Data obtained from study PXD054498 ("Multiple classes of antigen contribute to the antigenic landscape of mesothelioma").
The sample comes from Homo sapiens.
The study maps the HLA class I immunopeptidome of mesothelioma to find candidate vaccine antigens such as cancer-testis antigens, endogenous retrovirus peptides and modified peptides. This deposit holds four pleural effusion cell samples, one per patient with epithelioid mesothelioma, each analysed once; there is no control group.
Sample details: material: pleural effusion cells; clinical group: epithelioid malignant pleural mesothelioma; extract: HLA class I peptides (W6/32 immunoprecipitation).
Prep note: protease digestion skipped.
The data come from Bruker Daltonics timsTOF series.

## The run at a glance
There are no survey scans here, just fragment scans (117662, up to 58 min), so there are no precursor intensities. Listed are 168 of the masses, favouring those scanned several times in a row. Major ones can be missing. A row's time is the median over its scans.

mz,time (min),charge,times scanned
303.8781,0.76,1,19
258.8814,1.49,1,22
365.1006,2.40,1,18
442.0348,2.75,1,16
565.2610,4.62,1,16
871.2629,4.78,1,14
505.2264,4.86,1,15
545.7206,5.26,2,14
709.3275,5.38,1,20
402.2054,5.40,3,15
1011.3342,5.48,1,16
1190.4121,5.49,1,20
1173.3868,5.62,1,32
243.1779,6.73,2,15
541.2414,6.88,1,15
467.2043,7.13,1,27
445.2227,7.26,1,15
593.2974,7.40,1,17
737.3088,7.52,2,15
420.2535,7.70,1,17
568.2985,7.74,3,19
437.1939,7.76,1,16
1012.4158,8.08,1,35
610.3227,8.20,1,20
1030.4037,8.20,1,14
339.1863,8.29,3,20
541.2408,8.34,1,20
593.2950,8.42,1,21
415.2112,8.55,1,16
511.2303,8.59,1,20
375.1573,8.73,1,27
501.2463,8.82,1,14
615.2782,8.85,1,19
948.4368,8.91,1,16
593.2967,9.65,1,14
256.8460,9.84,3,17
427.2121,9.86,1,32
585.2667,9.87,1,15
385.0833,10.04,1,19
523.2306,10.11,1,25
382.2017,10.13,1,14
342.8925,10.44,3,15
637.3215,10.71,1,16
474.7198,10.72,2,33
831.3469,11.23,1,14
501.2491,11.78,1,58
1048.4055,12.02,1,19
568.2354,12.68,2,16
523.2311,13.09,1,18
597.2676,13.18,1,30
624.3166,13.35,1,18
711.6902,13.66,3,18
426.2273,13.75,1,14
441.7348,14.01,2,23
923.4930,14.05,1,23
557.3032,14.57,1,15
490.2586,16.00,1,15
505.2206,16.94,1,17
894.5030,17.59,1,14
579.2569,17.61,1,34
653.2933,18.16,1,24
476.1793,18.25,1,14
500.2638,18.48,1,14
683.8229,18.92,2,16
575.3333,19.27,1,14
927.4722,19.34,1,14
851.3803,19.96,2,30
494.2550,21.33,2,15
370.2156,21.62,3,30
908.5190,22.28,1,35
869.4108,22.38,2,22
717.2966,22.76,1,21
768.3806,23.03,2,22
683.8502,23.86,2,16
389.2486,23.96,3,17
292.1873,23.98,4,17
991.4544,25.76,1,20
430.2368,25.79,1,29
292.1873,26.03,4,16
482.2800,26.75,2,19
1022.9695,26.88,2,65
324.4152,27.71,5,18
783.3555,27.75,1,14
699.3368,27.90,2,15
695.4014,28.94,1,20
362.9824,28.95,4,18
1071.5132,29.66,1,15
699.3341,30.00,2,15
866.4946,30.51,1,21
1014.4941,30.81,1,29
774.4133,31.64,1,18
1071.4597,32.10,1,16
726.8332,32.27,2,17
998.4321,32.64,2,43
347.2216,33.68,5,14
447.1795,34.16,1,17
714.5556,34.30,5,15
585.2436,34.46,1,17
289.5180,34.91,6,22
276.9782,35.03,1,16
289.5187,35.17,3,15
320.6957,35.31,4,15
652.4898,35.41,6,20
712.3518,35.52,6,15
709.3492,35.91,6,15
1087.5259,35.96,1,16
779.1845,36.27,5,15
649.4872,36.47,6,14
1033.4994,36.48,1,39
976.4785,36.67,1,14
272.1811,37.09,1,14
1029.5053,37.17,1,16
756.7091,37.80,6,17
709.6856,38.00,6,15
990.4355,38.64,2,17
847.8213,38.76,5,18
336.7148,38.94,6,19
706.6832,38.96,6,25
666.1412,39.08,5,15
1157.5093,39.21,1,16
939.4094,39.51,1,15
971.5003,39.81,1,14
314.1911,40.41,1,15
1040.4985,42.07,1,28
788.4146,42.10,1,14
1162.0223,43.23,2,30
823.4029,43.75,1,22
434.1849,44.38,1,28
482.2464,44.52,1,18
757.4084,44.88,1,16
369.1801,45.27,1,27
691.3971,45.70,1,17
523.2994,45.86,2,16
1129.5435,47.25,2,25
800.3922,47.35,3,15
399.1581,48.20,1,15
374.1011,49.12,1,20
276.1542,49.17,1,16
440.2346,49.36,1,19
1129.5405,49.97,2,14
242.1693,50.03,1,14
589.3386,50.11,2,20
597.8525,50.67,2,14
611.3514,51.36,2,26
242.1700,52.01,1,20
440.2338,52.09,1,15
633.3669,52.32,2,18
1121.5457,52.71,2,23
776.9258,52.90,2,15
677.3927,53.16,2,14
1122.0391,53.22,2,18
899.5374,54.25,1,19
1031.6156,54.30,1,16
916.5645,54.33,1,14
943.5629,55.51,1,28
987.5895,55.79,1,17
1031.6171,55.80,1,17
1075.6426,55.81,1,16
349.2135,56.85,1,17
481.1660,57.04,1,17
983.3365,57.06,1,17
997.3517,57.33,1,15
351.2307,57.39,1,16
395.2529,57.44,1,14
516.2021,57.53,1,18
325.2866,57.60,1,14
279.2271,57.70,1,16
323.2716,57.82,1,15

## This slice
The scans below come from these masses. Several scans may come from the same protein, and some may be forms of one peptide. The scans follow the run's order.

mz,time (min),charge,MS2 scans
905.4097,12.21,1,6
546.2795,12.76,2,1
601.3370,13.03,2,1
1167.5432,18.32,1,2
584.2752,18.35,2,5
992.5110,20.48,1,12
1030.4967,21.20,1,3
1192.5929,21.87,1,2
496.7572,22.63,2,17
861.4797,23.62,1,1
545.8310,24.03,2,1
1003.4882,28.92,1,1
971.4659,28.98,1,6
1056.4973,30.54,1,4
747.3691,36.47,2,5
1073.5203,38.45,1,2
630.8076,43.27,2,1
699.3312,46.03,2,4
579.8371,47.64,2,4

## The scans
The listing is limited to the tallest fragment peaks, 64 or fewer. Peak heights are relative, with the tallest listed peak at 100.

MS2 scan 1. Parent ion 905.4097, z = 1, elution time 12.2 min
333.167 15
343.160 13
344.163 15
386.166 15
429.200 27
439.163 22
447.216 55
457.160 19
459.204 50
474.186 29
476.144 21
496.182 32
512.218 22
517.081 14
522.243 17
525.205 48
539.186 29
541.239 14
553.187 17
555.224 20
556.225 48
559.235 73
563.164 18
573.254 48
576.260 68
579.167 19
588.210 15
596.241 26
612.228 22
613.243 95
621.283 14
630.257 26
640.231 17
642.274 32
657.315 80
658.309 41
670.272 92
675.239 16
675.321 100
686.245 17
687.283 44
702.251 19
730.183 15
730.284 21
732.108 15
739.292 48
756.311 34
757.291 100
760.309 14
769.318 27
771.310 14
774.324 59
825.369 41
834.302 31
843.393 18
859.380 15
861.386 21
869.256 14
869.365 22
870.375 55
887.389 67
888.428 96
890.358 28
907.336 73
Fragment ions: y4 (333.167) | y5 (447.216) | y6 (576.260) | y7 (675.321) | b4 (459.204) | b5 (573.254) | b6 (630.257) | b7 (687.283) | b8 (774.324) | y5-H2O (429.200) | y6-NH3 (559.235) | y7-H2O (657.315) | y7-NH3 (658.309) | b5-H2O (555.224) | b5-NH3 (556.225) | b6-NH3 (613.243) | b7-NH3 (670.272) | b8-H2O (756.311) | b8-NH3 (757.291) | parent-H2O (887.389) | VEN internal (343.160)
Proposed sequence: TEVENGGSL - confident
Protein: Pyruvate kinase PKM (PKM, P14618)

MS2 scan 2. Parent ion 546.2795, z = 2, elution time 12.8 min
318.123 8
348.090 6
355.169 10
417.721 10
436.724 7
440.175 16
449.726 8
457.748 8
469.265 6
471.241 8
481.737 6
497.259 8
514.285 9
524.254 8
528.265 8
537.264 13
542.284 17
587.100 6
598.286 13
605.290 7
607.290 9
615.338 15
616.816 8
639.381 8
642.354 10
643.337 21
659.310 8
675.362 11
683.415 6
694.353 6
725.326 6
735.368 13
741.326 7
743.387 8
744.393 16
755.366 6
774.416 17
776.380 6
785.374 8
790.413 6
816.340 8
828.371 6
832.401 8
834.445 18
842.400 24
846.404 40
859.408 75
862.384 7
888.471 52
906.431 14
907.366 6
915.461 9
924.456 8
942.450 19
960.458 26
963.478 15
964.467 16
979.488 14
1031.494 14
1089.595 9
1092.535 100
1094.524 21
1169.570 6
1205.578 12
Fragment ions: y8 (834.445) | y9 (963.478) | b4 (471.241) | b5 (542.284) | b6 (643.337) | b7 (744.393) | b8 (859.408) | b9 (960.458) | b3-NH3 (355.169) | b8-NH3 (842.400) | b9-H2O (942.450) | a6 (615.338) | parent-H2O^2 (537.264) | TTD internal (318.123) | y9 13C (964.467)
Proposed sequence: KENVATTDTL - confident
Protein: Lysine--tRNA ligase (KARS1, Q15046)

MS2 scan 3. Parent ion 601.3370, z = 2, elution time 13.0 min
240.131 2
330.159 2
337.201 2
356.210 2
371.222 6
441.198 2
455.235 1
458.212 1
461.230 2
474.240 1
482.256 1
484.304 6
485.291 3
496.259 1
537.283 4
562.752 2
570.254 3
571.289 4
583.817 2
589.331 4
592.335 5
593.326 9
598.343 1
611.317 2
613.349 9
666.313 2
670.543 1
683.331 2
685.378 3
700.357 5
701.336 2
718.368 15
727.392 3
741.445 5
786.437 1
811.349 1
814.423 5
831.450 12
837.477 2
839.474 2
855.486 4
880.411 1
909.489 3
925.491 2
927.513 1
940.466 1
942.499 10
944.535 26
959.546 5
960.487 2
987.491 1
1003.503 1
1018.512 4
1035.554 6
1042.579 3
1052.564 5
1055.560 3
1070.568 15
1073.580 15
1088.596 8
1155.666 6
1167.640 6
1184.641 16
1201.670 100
Fragment ions: y4 (461.230) | y5 (589.331) | y6 (718.368) | y7 (831.450) | y8 (944.535) | y9 (1073.580) | y9^2 (537.283) | b3 (371.222) | b4 (484.304) | b5 (613.349) | b6 (741.445) | b7 (855.486) | b8 (942.499) | b9 (1070.568) | y3-NH3 (330.159) | y6-H2O (700.357) | y6-NH3 (701.336) | y7-NH3 (814.423) | y8-NH3 (927.513) | y9-H2O (1055.560) | b2-H2O (240.131) | b7-H2O (837.477) | b8-NH3 (925.491) | b9-H2O (1052.564) | a9 (1042.579) | parent-H2O^2 (592.335) | parent (1201.670) | ELI internal (356.210)
Proposed sequence: KELIEKNSQL - confident
Protein: TSC22 domain family protein 1 (TSC22D1, Q15714)

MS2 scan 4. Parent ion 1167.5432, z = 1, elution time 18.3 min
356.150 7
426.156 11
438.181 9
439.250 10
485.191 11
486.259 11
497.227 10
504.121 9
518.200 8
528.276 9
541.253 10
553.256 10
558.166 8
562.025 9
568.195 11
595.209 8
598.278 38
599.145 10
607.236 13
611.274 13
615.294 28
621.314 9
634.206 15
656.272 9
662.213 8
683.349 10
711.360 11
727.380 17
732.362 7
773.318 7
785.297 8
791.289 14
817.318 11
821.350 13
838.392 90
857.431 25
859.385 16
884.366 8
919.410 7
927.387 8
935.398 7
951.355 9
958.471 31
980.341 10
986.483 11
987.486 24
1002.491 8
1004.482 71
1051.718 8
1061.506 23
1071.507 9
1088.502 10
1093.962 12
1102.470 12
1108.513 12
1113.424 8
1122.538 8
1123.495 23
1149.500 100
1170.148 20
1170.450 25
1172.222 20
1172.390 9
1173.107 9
Fragment ions: y4 (553.256) | y6 (838.392) | b4 (486.259) | b5 (615.294) | b7 (857.431) | b8 (986.483) | y6-NH3 (821.350) | y7-H2O (935.398) | b5-NH3 (598.278) | b6-NH3 (711.360) | a8 (958.471) | parent-H2O (1149.500) | RELE internal (528.276)
Proposed sequence: LTDRELEEY - confident
Protein: Alpha-adducin (ADD1, P35611)

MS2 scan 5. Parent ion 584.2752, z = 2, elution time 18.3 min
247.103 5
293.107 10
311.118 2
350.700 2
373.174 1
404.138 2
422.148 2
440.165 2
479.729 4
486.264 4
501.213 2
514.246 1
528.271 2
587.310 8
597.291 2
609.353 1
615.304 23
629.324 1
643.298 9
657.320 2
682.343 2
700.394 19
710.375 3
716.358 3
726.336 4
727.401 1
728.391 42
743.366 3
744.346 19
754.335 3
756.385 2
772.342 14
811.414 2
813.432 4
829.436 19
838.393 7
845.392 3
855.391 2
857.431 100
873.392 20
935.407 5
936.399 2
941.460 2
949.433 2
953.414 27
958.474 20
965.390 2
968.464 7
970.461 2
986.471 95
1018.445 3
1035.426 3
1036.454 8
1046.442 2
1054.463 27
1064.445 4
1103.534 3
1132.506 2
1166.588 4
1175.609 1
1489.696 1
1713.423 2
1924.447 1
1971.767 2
The same neutral mass as scan 4, in a different charge state and at about the same time. Recurring here: that scan's b4, b5, b7, b8 and y6.
Fragment ions: y2 (311.118) | y3 (440.165) | y6 (838.393) | y7 (953.414) | y8 (1054.463) | b4 (486.264) | b5 (615.304) | b6 (728.391) | b7 (857.431) | b8 (986.471) | y2-H2O (293.107) | y3-H2O (422.148) | y7-H2O (935.407) | y7-NH3 (936.399) | y8-H2O (1036.454) | b5-H2O (597.291) | b6-H2O (710.375) | b8-H2O (968.464) | a5 (587.310) | a6 (700.394) | a7 (829.436) | a8 (958.474) | ELEE internal (501.213) | RELE internal (528.271)
Proposed sequence: LTDRELEEY - confident
Protein: Alpha-adducin (ADD1, P35611)

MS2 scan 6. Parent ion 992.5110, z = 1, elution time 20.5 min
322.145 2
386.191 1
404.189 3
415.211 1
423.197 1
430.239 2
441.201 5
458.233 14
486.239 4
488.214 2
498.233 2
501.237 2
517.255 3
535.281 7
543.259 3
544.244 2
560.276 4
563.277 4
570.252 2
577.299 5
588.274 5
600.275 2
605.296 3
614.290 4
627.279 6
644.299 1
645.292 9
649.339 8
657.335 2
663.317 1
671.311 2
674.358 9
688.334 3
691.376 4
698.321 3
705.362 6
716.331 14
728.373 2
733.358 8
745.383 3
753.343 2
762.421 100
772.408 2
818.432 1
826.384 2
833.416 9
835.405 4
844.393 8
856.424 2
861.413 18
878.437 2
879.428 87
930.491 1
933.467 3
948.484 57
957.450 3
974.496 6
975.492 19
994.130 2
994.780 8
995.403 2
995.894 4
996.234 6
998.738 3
Fragment ions: y5 (535.281) | y6 (691.376) | y7 (762.421) | b4 (458.233) | b5 (605.296) | b7 (733.358) | b8 (861.413) | y6-NH3 (674.358) | y7-NH3 (745.383) | b4-NH3 (441.201) | b5-NH3 (588.274) | b6-H2O (644.299) | b6-NH3 (645.292) | b7-NH3 (716.331) | b8-NH3 (844.393) | a4 (430.239) | a5 (577.299) | a7 (705.362) | a8 (833.416) | parent-H2O (974.496) | parent-NH3 (975.492) | FGAQ internal (404.189)
Proposed sequence: TEARFGAQL - confident
Protein: Keratin, type I cytoskeletal 19 (KRT19, P08727) (or a close relative)

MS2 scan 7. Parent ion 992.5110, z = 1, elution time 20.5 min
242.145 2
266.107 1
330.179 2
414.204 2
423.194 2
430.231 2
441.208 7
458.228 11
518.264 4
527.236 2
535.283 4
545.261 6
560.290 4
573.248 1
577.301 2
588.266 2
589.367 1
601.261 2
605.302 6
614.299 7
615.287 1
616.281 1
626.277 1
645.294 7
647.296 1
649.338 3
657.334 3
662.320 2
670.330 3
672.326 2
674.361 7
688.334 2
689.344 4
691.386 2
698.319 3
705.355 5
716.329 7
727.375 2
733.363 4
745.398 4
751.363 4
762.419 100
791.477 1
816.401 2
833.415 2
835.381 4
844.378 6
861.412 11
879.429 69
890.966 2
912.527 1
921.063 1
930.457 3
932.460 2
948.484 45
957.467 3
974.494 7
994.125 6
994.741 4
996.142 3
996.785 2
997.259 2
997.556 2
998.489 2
The same precursor as scan 6 and at about the same time. The peaks in common include scan 6's b4, b5, b7, b8, y5, y6 and y7.
Fragment ions: y5 (535.283) | y6 (691.386) | y7 (762.419) | b4 (458.228) | b5 (605.302) | b6 (662.320) | b7 (733.363) | b8 (861.412) | y2-H2O (242.145) | y5-NH3 (518.264) | y6-NH3 (674.361) | y7-NH3 (745.398) | b4-NH3 (441.208) | b5-NH3 (588.266) | b6-NH3 (645.294) | b7-NH3 (716.329) | b8-NH3 (844.378) | a4 (430.231) | a5 (577.301) | a7 (705.355) | a8 (833.415) | parent-H2O (974.494)
Proposed sequence: TEARFGAQL - confident
Protein: Keratin, type I cytoskeletal 19 (KRT19, P08727) (or a close relative)

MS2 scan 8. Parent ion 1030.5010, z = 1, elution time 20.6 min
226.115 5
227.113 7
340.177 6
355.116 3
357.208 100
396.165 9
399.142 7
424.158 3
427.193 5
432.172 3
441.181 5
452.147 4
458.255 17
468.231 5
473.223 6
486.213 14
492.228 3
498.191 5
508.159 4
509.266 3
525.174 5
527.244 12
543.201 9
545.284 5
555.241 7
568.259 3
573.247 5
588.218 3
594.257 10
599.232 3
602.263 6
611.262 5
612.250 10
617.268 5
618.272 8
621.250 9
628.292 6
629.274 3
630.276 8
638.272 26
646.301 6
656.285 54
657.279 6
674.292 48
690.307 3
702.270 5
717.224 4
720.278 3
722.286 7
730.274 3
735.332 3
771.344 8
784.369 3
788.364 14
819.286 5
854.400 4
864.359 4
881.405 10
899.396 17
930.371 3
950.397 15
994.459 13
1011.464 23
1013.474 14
Fragment ions: y3 (357.208) | y4 (458.255) | y5 (545.284) | y7 (788.364) | b4 (486.213) | b5 (573.247) | b6 (674.292) | b7 (771.344) | b8 (899.396) | b5-H2O (555.241) | b6-H2O (656.285) | a6 (646.301) | parent-NH3 (1013.474) | PQ internal (226.115) | ENST internal (432.172) | b6-H2O 13C (657.279)
Proposed sequence: LEENSTPQL - confident
Protein: Polyamine deacetylase HDAC10 (HDAC10, Q969S8)

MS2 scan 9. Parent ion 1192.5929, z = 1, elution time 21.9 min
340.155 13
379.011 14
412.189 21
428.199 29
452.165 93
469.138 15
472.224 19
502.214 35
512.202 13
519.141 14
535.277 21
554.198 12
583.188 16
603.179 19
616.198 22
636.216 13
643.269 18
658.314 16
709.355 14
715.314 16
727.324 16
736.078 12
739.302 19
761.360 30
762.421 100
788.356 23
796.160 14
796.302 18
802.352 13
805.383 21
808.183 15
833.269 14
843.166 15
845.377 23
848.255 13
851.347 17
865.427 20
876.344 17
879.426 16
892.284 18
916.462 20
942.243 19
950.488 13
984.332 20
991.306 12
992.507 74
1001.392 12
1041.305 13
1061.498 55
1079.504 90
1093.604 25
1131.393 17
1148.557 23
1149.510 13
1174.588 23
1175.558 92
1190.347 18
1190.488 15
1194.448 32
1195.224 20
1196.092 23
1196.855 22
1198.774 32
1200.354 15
Against scan 6, the neutral mass is about 200.08 Da heavier. Recurring here: that scan's y7. Moved by the same mass: that scan's b4 to 658.314 (b6 here), b5 to 805.383 (b7 here), b8 to 1061.498 (b10 here).
Fragment ions: y7 (762.421) | y9 (992.507) | b5 (502.214) | b6 (658.314) | b7 (805.383) | b10 (1061.498) | b7-NH3 (788.356) | b8-NH3 (845.377) | parent-H2O (1174.588) | parent-NH3 (1175.558)
Proposed sequence: AETEARFGAQL - confident
Protein: Keratin, type I cytoskeletal 19 (KRT19, P08727) (or a close relative)

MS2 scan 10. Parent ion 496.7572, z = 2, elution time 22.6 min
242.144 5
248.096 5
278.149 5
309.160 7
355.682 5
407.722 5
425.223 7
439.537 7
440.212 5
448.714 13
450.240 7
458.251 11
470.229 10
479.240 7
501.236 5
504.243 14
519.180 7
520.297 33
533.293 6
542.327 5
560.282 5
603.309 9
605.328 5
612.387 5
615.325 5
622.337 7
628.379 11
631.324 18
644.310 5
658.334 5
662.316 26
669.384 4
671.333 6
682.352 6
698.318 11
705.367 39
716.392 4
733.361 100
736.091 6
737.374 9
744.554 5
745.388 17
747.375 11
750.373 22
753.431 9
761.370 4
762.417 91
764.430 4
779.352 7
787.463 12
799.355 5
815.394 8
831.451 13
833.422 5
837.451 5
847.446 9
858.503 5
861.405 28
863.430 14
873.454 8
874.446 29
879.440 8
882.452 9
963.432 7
The same neutral mass as scan 6, in a different charge state, but 2 min later. The peaks in common include that scan's b7, b8 and y7.
Fragment ions: y7 (762.417) | b4 (458.251) | b5 (605.328) | b6 (662.316) | b7 (733.361) | b8 (861.405) | y2-H2O (242.144) | y7-NH3 (745.388) | y8-H2O (873.454) | y8-NH3 (874.446) | b4-H2O (440.212) | b6-H2O (644.310) | a7 (705.367) | a8 (833.422)
Proposed sequence: TEARFGAQL - confident
Protein: Keratin, type I cytoskeletal 19 (KRT19, P08727) (or a close relative)

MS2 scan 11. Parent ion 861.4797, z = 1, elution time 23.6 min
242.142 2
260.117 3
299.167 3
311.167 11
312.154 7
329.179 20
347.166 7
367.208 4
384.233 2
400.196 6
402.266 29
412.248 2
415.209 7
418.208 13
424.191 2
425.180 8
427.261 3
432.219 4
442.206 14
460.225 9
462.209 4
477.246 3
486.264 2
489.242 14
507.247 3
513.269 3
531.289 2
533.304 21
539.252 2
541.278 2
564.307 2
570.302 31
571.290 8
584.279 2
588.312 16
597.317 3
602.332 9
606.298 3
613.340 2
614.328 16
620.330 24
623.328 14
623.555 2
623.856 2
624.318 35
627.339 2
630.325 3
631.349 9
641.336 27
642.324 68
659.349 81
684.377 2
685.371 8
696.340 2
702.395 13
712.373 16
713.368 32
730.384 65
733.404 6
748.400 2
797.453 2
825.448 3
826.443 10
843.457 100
Fragment ions: y4 (402.266) | y5 (533.304) | y6 (620.330) | b2 (242.142) | b3 (329.179) | b4 (460.225) | b5 (588.312) | b6 (659.349) | b7 (730.384) | y6-H2O (602.332) | b4-H2O (442.206) | b5-H2O (570.302) | b5-NH3 (571.290) | b6-H2O (641.336) | b6-NH3 (642.324) | b7-H2O (712.373) | b7-NH3 (713.368) | a4 (432.219) | a6 (631.349) | a7 (702.395) | parent-H2O (843.457) | SMK internal (347.166) | SMKA internal (418.208)
Proposed sequence: QLSMKAAL - confident
Protein: Keratin, type I cytoskeletal 19 (KRT19, P08727) (or a close relative)

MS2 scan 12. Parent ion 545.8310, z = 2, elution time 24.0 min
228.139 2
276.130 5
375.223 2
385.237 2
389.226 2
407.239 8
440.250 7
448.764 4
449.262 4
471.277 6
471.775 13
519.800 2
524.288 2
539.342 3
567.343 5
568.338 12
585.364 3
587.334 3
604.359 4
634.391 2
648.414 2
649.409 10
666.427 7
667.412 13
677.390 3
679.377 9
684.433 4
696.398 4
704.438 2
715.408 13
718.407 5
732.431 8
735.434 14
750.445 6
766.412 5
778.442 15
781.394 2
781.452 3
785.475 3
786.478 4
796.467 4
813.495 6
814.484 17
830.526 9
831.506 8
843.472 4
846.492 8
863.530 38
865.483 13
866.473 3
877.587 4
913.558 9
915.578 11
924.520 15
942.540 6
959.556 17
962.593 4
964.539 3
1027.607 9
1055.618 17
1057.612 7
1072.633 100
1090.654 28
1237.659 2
Fragment ions: y5 (634.391) | y6 (735.434) | y7 (863.530) | y8 (962.593) | b2 (228.139) | b5 (585.364) | b6 (684.433) | b7 (831.506) | b8 (959.556) | y6-NH3 (718.407) | y7-NH3 (846.492) | b4-NH3 (440.250) | b5-H2O (567.343) | b5-NH3 (568.338) | b6-H2O (666.427) | b6-NH3 (667.412) | b7-H2O (813.495) | b7-NH3 (814.484) | b8-NH3 (942.540) | b8-H2O^2 (471.277) | b8-NH3^2 (471.775) | parent (1090.654)
Proposed sequence: QVKTKVFQL - confident
Protein: Alpha-2-macroglobulin (A2M, P01023)

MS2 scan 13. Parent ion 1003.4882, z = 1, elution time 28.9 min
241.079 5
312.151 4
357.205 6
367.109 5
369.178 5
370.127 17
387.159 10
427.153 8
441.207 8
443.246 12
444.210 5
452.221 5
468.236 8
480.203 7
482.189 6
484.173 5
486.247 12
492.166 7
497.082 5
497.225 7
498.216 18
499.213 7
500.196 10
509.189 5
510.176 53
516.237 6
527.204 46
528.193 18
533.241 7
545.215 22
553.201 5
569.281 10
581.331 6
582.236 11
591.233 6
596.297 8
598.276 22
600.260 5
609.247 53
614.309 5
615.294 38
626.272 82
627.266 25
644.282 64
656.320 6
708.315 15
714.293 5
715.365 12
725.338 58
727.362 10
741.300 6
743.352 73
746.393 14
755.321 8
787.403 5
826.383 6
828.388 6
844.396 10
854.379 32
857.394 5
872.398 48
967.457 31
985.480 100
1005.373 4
Fragment ions: y7 (746.393) | b3 (387.159) | b5 (545.215) | b6 (644.282) | b7 (743.352) | b8 (872.398) | b4-NH3 (427.153) | b5-H2O (527.204) | b5-NH3 (528.193) | b6-H2O (626.272) | b6-NH3 (627.266) | b7-H2O (725.338) | b8-H2O (854.379) | a7 (715.365) | a8 (844.396) | parent-H2O (985.480)
Proposed sequence: QEEGTVVEL - confident
Protein: Alpha-2-macroglobulin (A2M, P01023)

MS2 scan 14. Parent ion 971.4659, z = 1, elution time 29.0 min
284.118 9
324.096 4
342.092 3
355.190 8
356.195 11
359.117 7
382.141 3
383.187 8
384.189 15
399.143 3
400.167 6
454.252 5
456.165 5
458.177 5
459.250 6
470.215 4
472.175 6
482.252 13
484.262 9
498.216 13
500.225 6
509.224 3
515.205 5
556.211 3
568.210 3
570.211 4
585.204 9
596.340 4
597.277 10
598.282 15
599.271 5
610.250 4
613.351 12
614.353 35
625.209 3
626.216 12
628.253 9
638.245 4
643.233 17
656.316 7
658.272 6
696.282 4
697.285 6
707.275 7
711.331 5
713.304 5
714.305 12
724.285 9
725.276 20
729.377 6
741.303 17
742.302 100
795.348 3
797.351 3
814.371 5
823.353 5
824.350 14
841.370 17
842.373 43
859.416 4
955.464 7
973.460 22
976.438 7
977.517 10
Fragment ions: y6 (613.351) | b3 (359.117) | b4 (456.165) | b5 (585.204) | b7 (741.303) | b6-NH3 (625.209) | b7-NH3 (724.285) | b8-NH3 (823.353) | a7 (713.304)
Proposed sequence: NEDPEGVVL - fairly confident
Protein: Epithelial discoidin domain-containing receptor 1 (DDR1, Q08345)

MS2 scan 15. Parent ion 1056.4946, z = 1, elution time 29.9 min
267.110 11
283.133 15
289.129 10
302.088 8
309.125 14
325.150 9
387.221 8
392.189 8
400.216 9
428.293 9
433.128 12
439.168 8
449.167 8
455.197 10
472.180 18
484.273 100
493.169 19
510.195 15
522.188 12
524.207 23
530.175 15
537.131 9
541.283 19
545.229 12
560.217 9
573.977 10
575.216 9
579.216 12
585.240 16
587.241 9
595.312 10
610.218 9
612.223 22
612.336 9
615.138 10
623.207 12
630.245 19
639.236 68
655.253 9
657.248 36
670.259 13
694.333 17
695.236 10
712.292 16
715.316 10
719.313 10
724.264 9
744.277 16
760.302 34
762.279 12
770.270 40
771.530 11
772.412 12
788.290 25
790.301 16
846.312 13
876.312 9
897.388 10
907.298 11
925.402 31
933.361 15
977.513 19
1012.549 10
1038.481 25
Fragment ions: y4 (387.221) | y5 (484.273) | y6 (541.283) | y7 (612.336) | b6 (670.259) | b9 (925.402) | parent-H2O (1038.481)
Proposed sequence: WEEAGPPSAL - fairly confident
Protein: Death-inducer obliterator 1 (DIDO1, Q9BTC0)

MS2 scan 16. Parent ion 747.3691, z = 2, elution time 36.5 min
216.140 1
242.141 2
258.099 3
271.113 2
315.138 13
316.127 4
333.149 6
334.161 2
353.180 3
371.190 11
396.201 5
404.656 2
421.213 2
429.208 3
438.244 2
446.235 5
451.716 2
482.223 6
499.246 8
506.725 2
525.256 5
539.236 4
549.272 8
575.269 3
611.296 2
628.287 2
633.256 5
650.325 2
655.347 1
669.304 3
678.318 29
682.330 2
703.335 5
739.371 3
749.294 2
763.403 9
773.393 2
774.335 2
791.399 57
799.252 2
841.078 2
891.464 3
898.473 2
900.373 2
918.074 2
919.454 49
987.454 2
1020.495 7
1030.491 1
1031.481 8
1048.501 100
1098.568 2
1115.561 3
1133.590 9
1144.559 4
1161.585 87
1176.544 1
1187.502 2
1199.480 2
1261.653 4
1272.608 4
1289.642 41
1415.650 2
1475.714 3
Fragment ions: y2 (333.149) | y3 (446.235) | y4 (575.269) | y5 (703.335) | b3 (421.213) | b4 (549.272) | b5 (678.318) | b6 (791.399) | b6^2 (396.201) | b7 (919.454) | b8 (1048.501) | b9 (1161.585) | b10 (1289.642) | y2-H2O (315.138) | y2-NH3 (316.127) | y3-NH3 (429.208) | b6-H2O (773.393) | b7-NH3^2 (451.716) | b8-H2O (1030.491) | b8-NH3 (1031.481) | b9-NH3 (1144.559) | b10-NH3 (1272.608) | a5 (650.325) | a6 (763.403) | a7 (891.464) | a8 (1020.495) | a9 (1133.590) | a10 (1261.653) | QEI-H2O internal (353.180) | QEI internal (371.190) | QEIQ internal (499.246)
Proposed sequence: RTYQEIQELQW - confident
Protein: Chondroitin sulfate synthase 2 (CHPF, Q8IZ52)

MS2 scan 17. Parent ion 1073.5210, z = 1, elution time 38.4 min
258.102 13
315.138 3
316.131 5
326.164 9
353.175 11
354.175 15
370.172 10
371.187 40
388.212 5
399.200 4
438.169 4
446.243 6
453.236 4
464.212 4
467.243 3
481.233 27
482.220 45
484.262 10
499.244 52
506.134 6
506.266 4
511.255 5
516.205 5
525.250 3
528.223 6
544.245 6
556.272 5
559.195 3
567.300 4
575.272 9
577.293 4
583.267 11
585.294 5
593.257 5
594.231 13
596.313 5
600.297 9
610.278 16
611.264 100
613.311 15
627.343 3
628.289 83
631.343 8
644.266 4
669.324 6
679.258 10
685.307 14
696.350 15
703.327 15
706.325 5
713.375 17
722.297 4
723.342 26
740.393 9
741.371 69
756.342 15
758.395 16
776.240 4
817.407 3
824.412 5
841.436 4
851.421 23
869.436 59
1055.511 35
Against scan 16, the neutral mass is about 420.21 Da lighter. The peaks in common include scan 16's y3, y4 and y5. Shifted by that mass: scan 16's b5 to 258.102 (b2 here), b6 to 371.187 (b3 here), b7 to 499.244 (b4 here), b8 to 628.289 (b5 here), b9 to 741.371 (b6 here).
Fragment ions: y3 (446.243) | y4 (575.272) | y5 (703.327) | b2 (258.102) | b3 (371.187) | b4 (499.244) | b5 (628.289) | b6 (741.371) | b7 (869.436) | y2-H2O (315.138) | y5-H2O (685.307) | b4-H2O (481.233) | b4-NH3 (482.220) | b5-H2O (610.278) | b5-NH3 (611.264) | b6-H2O (723.342) | b7-H2O (851.421) | a5 (600.297) | a6 (713.375) | a7 (841.436) | parent-H2O (1055.511) | IQEL internal (484.262)
Proposed sequence: QEIQELQW - confident
Protein: Chondroitin sulfate synthase 2 (CHPF, Q8IZ52)

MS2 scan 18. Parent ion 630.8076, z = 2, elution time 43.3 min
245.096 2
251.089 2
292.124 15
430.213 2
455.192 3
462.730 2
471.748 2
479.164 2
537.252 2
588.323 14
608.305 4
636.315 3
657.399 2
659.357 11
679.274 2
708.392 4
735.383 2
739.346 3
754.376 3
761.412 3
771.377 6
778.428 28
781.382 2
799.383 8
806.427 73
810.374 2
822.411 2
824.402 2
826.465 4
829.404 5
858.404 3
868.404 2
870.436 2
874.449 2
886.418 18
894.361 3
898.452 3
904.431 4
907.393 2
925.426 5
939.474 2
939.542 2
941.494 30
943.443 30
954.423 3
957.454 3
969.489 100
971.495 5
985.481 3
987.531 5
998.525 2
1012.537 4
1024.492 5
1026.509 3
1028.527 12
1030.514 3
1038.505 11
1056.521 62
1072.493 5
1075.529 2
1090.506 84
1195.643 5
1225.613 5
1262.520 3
Fragment ions: y2 (292.124) | y3 (455.192) | y6 (829.404) | y7 (943.443) | y8 (1090.506) | b5 (588.323) | b6 (659.357) | b7 (806.427) | b8 (969.489) | b9 (1056.521) | y7-H2O (925.426) | y8-H2O (1072.493) | b9-H2O (1038.505) | a7 (778.428) | a8 (941.494) | a9 (1028.527)
Proposed sequence: AVFNRAFYSW - confident
Protein: Membrane-bound transcription factor site-2 protease (MBTPS2, O43462)

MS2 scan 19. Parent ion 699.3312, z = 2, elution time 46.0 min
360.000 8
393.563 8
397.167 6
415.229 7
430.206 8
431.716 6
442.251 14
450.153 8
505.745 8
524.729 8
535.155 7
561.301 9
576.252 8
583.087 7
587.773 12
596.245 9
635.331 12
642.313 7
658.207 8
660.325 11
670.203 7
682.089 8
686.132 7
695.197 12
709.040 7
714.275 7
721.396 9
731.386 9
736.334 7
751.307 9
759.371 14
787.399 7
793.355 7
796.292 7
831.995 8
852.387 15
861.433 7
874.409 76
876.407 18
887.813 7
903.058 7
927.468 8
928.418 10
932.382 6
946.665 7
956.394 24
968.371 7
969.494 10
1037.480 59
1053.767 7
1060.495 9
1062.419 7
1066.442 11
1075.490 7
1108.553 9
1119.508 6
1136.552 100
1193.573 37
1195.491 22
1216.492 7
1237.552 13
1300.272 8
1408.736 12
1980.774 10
Fragment ions: y8 (956.394) | b3 (442.251) | b6 (759.371) | b7 (874.409) | b8 (1037.480) | b9 (1136.552) | b10 (1193.573) | b9-NH3 (1119.508) | a6 (731.386) | a9 (1108.553)
Proposed sequence: RVWPGYDYVGW - confident
Protein: Epithelial discoidin domain-containing receptor 1 (DDR1, Q08345)

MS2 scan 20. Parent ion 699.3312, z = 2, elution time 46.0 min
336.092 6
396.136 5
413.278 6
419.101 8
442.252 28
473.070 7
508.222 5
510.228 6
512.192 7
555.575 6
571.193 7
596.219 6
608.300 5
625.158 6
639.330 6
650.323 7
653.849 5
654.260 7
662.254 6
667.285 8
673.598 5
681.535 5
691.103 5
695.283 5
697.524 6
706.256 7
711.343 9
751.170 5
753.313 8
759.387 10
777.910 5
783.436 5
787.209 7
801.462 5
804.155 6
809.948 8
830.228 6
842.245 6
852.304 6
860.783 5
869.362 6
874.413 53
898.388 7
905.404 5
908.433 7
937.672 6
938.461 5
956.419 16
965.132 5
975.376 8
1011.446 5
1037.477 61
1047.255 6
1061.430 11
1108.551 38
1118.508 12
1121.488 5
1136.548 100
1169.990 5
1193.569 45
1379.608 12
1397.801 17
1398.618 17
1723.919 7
Same precursor as scan 19 and at about the same time. Shared peaks include that scan's b3, b6, b7, b8, b9 and b10.
Fragment ions: y8 (956.419) | b3 (442.252) | b6 (759.387) | b7 (874.413) | b8 (1037.477) | b9 (1136.548) | b10 (1193.569) | b8-H2O^2 (510.228) | a9 (1108.551)
Proposed sequence: RVWPGYDYVGW - confident
Protein: Epithelial discoidin domain-containing receptor 1 (DDR1, Q08345)

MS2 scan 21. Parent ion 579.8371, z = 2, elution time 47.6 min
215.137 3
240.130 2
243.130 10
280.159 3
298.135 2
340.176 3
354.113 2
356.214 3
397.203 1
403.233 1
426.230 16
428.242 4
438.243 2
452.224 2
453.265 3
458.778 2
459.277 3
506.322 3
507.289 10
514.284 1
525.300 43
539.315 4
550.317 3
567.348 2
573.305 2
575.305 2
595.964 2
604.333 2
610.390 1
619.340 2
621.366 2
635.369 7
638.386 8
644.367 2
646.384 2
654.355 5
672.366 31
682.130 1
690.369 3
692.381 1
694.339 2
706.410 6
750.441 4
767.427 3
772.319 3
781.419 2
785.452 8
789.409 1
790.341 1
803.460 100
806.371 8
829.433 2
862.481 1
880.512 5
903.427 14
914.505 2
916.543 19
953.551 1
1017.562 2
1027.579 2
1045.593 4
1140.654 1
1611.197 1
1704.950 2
Fragment ions: y4 (506.322) | y5 (635.369) | y6 (706.410) | y7 (803.460) | y8 (916.543) | y8^2 (458.778) | y9 (1045.593) | b2 (243.130) | b3 (356.214) | b4 (453.265) | b7 (781.419) | b8 (880.512) | b9 (1027.579) | b9^2 (514.284) | y7-H2O (785.452) | b8-H2O (862.481) | a2 (215.137) | PAE internal (298.135) | PAEK internal (426.230) | AEKV internal (428.242) | PAEKV internal (525.300) | PAEKVF internal (672.366)
Proposed sequence: IEIPAEKVFL - confident
Protein: Pyruvate kinase PKM (PKM, P14618) (or a close relative)

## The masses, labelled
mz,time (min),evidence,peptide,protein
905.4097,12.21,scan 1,TEVENGGSL,PKM
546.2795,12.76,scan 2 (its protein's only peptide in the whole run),KENVATTDTL,KARS1 (rests on one peptide)
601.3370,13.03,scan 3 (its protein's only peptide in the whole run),KELIEKNSQL,TSC22D1 (rests on one peptide)
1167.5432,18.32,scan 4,LTDRELEEY,ADD1
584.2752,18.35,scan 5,LTDRELEEY,ADD1
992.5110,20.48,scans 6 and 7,TEARFGAQL,KRT19 (or a close relative)
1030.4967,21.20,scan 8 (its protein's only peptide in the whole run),LEENSTPQL,HDAC10 (rests on one peptide)
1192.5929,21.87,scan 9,AETEARFGAQL,KRT19 (or a close relative)
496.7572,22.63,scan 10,TEARFGAQL,KRT19 (or a close relative)
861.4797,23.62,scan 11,QLSMKAAL,KRT19 (or a close relative)
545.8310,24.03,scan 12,QVKTKVFQL,A2M
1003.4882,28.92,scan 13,QEEGTVVEL,A2M
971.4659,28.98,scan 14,NEDPEGVVL,DDR1
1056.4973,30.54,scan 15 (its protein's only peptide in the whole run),WEEAGPPSAL,DIDO1 (rests on one peptide)
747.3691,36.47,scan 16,RTYQEIQELQW,CHPF
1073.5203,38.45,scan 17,QEIQELQW,CHPF
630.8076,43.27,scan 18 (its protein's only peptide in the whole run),AVFNRAFYSW,MBTPS2 (rests on one peptide)
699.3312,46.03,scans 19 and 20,RVWPGYDYVGW,DDR1
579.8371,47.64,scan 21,IEIPAEKVFL,PKM (or a close relative)

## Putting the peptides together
- Scans 1 and 21: 2 peptides of Pyruvate kinase PKM (PKM, P14618). These scans cover residues 195-203 and 299-308 of its 531 residues. 1 of the peptides could also come from a close relative.
- Scans 6, 7, 9, 10 and 11: 3 peptides of Keratin, type I cytoskeletal 19 (KRT19, P08727). These scans cover residues 313-320 and 325-335 of its 400 residues.
- Scans 12 and 13: 2 peptides of Alpha-2-macroglobulin (A2M, P01023). These scans cover residues 303-311 and 327-335 of its 1474 residues.
- Scans 14, 19 and 20: 2 peptides of Epithelial discoidin domain-containing receptor 1 (DDR1, Q08345). These scans cover residues 144-152 and 248-258 of its 913 residues.
- Scans 16 and 17: 2 peptides of Chondroitin sulfate synthase 2 (CHPF, Q8IZ52). These scans cover residues 347-357 of its 775 residues.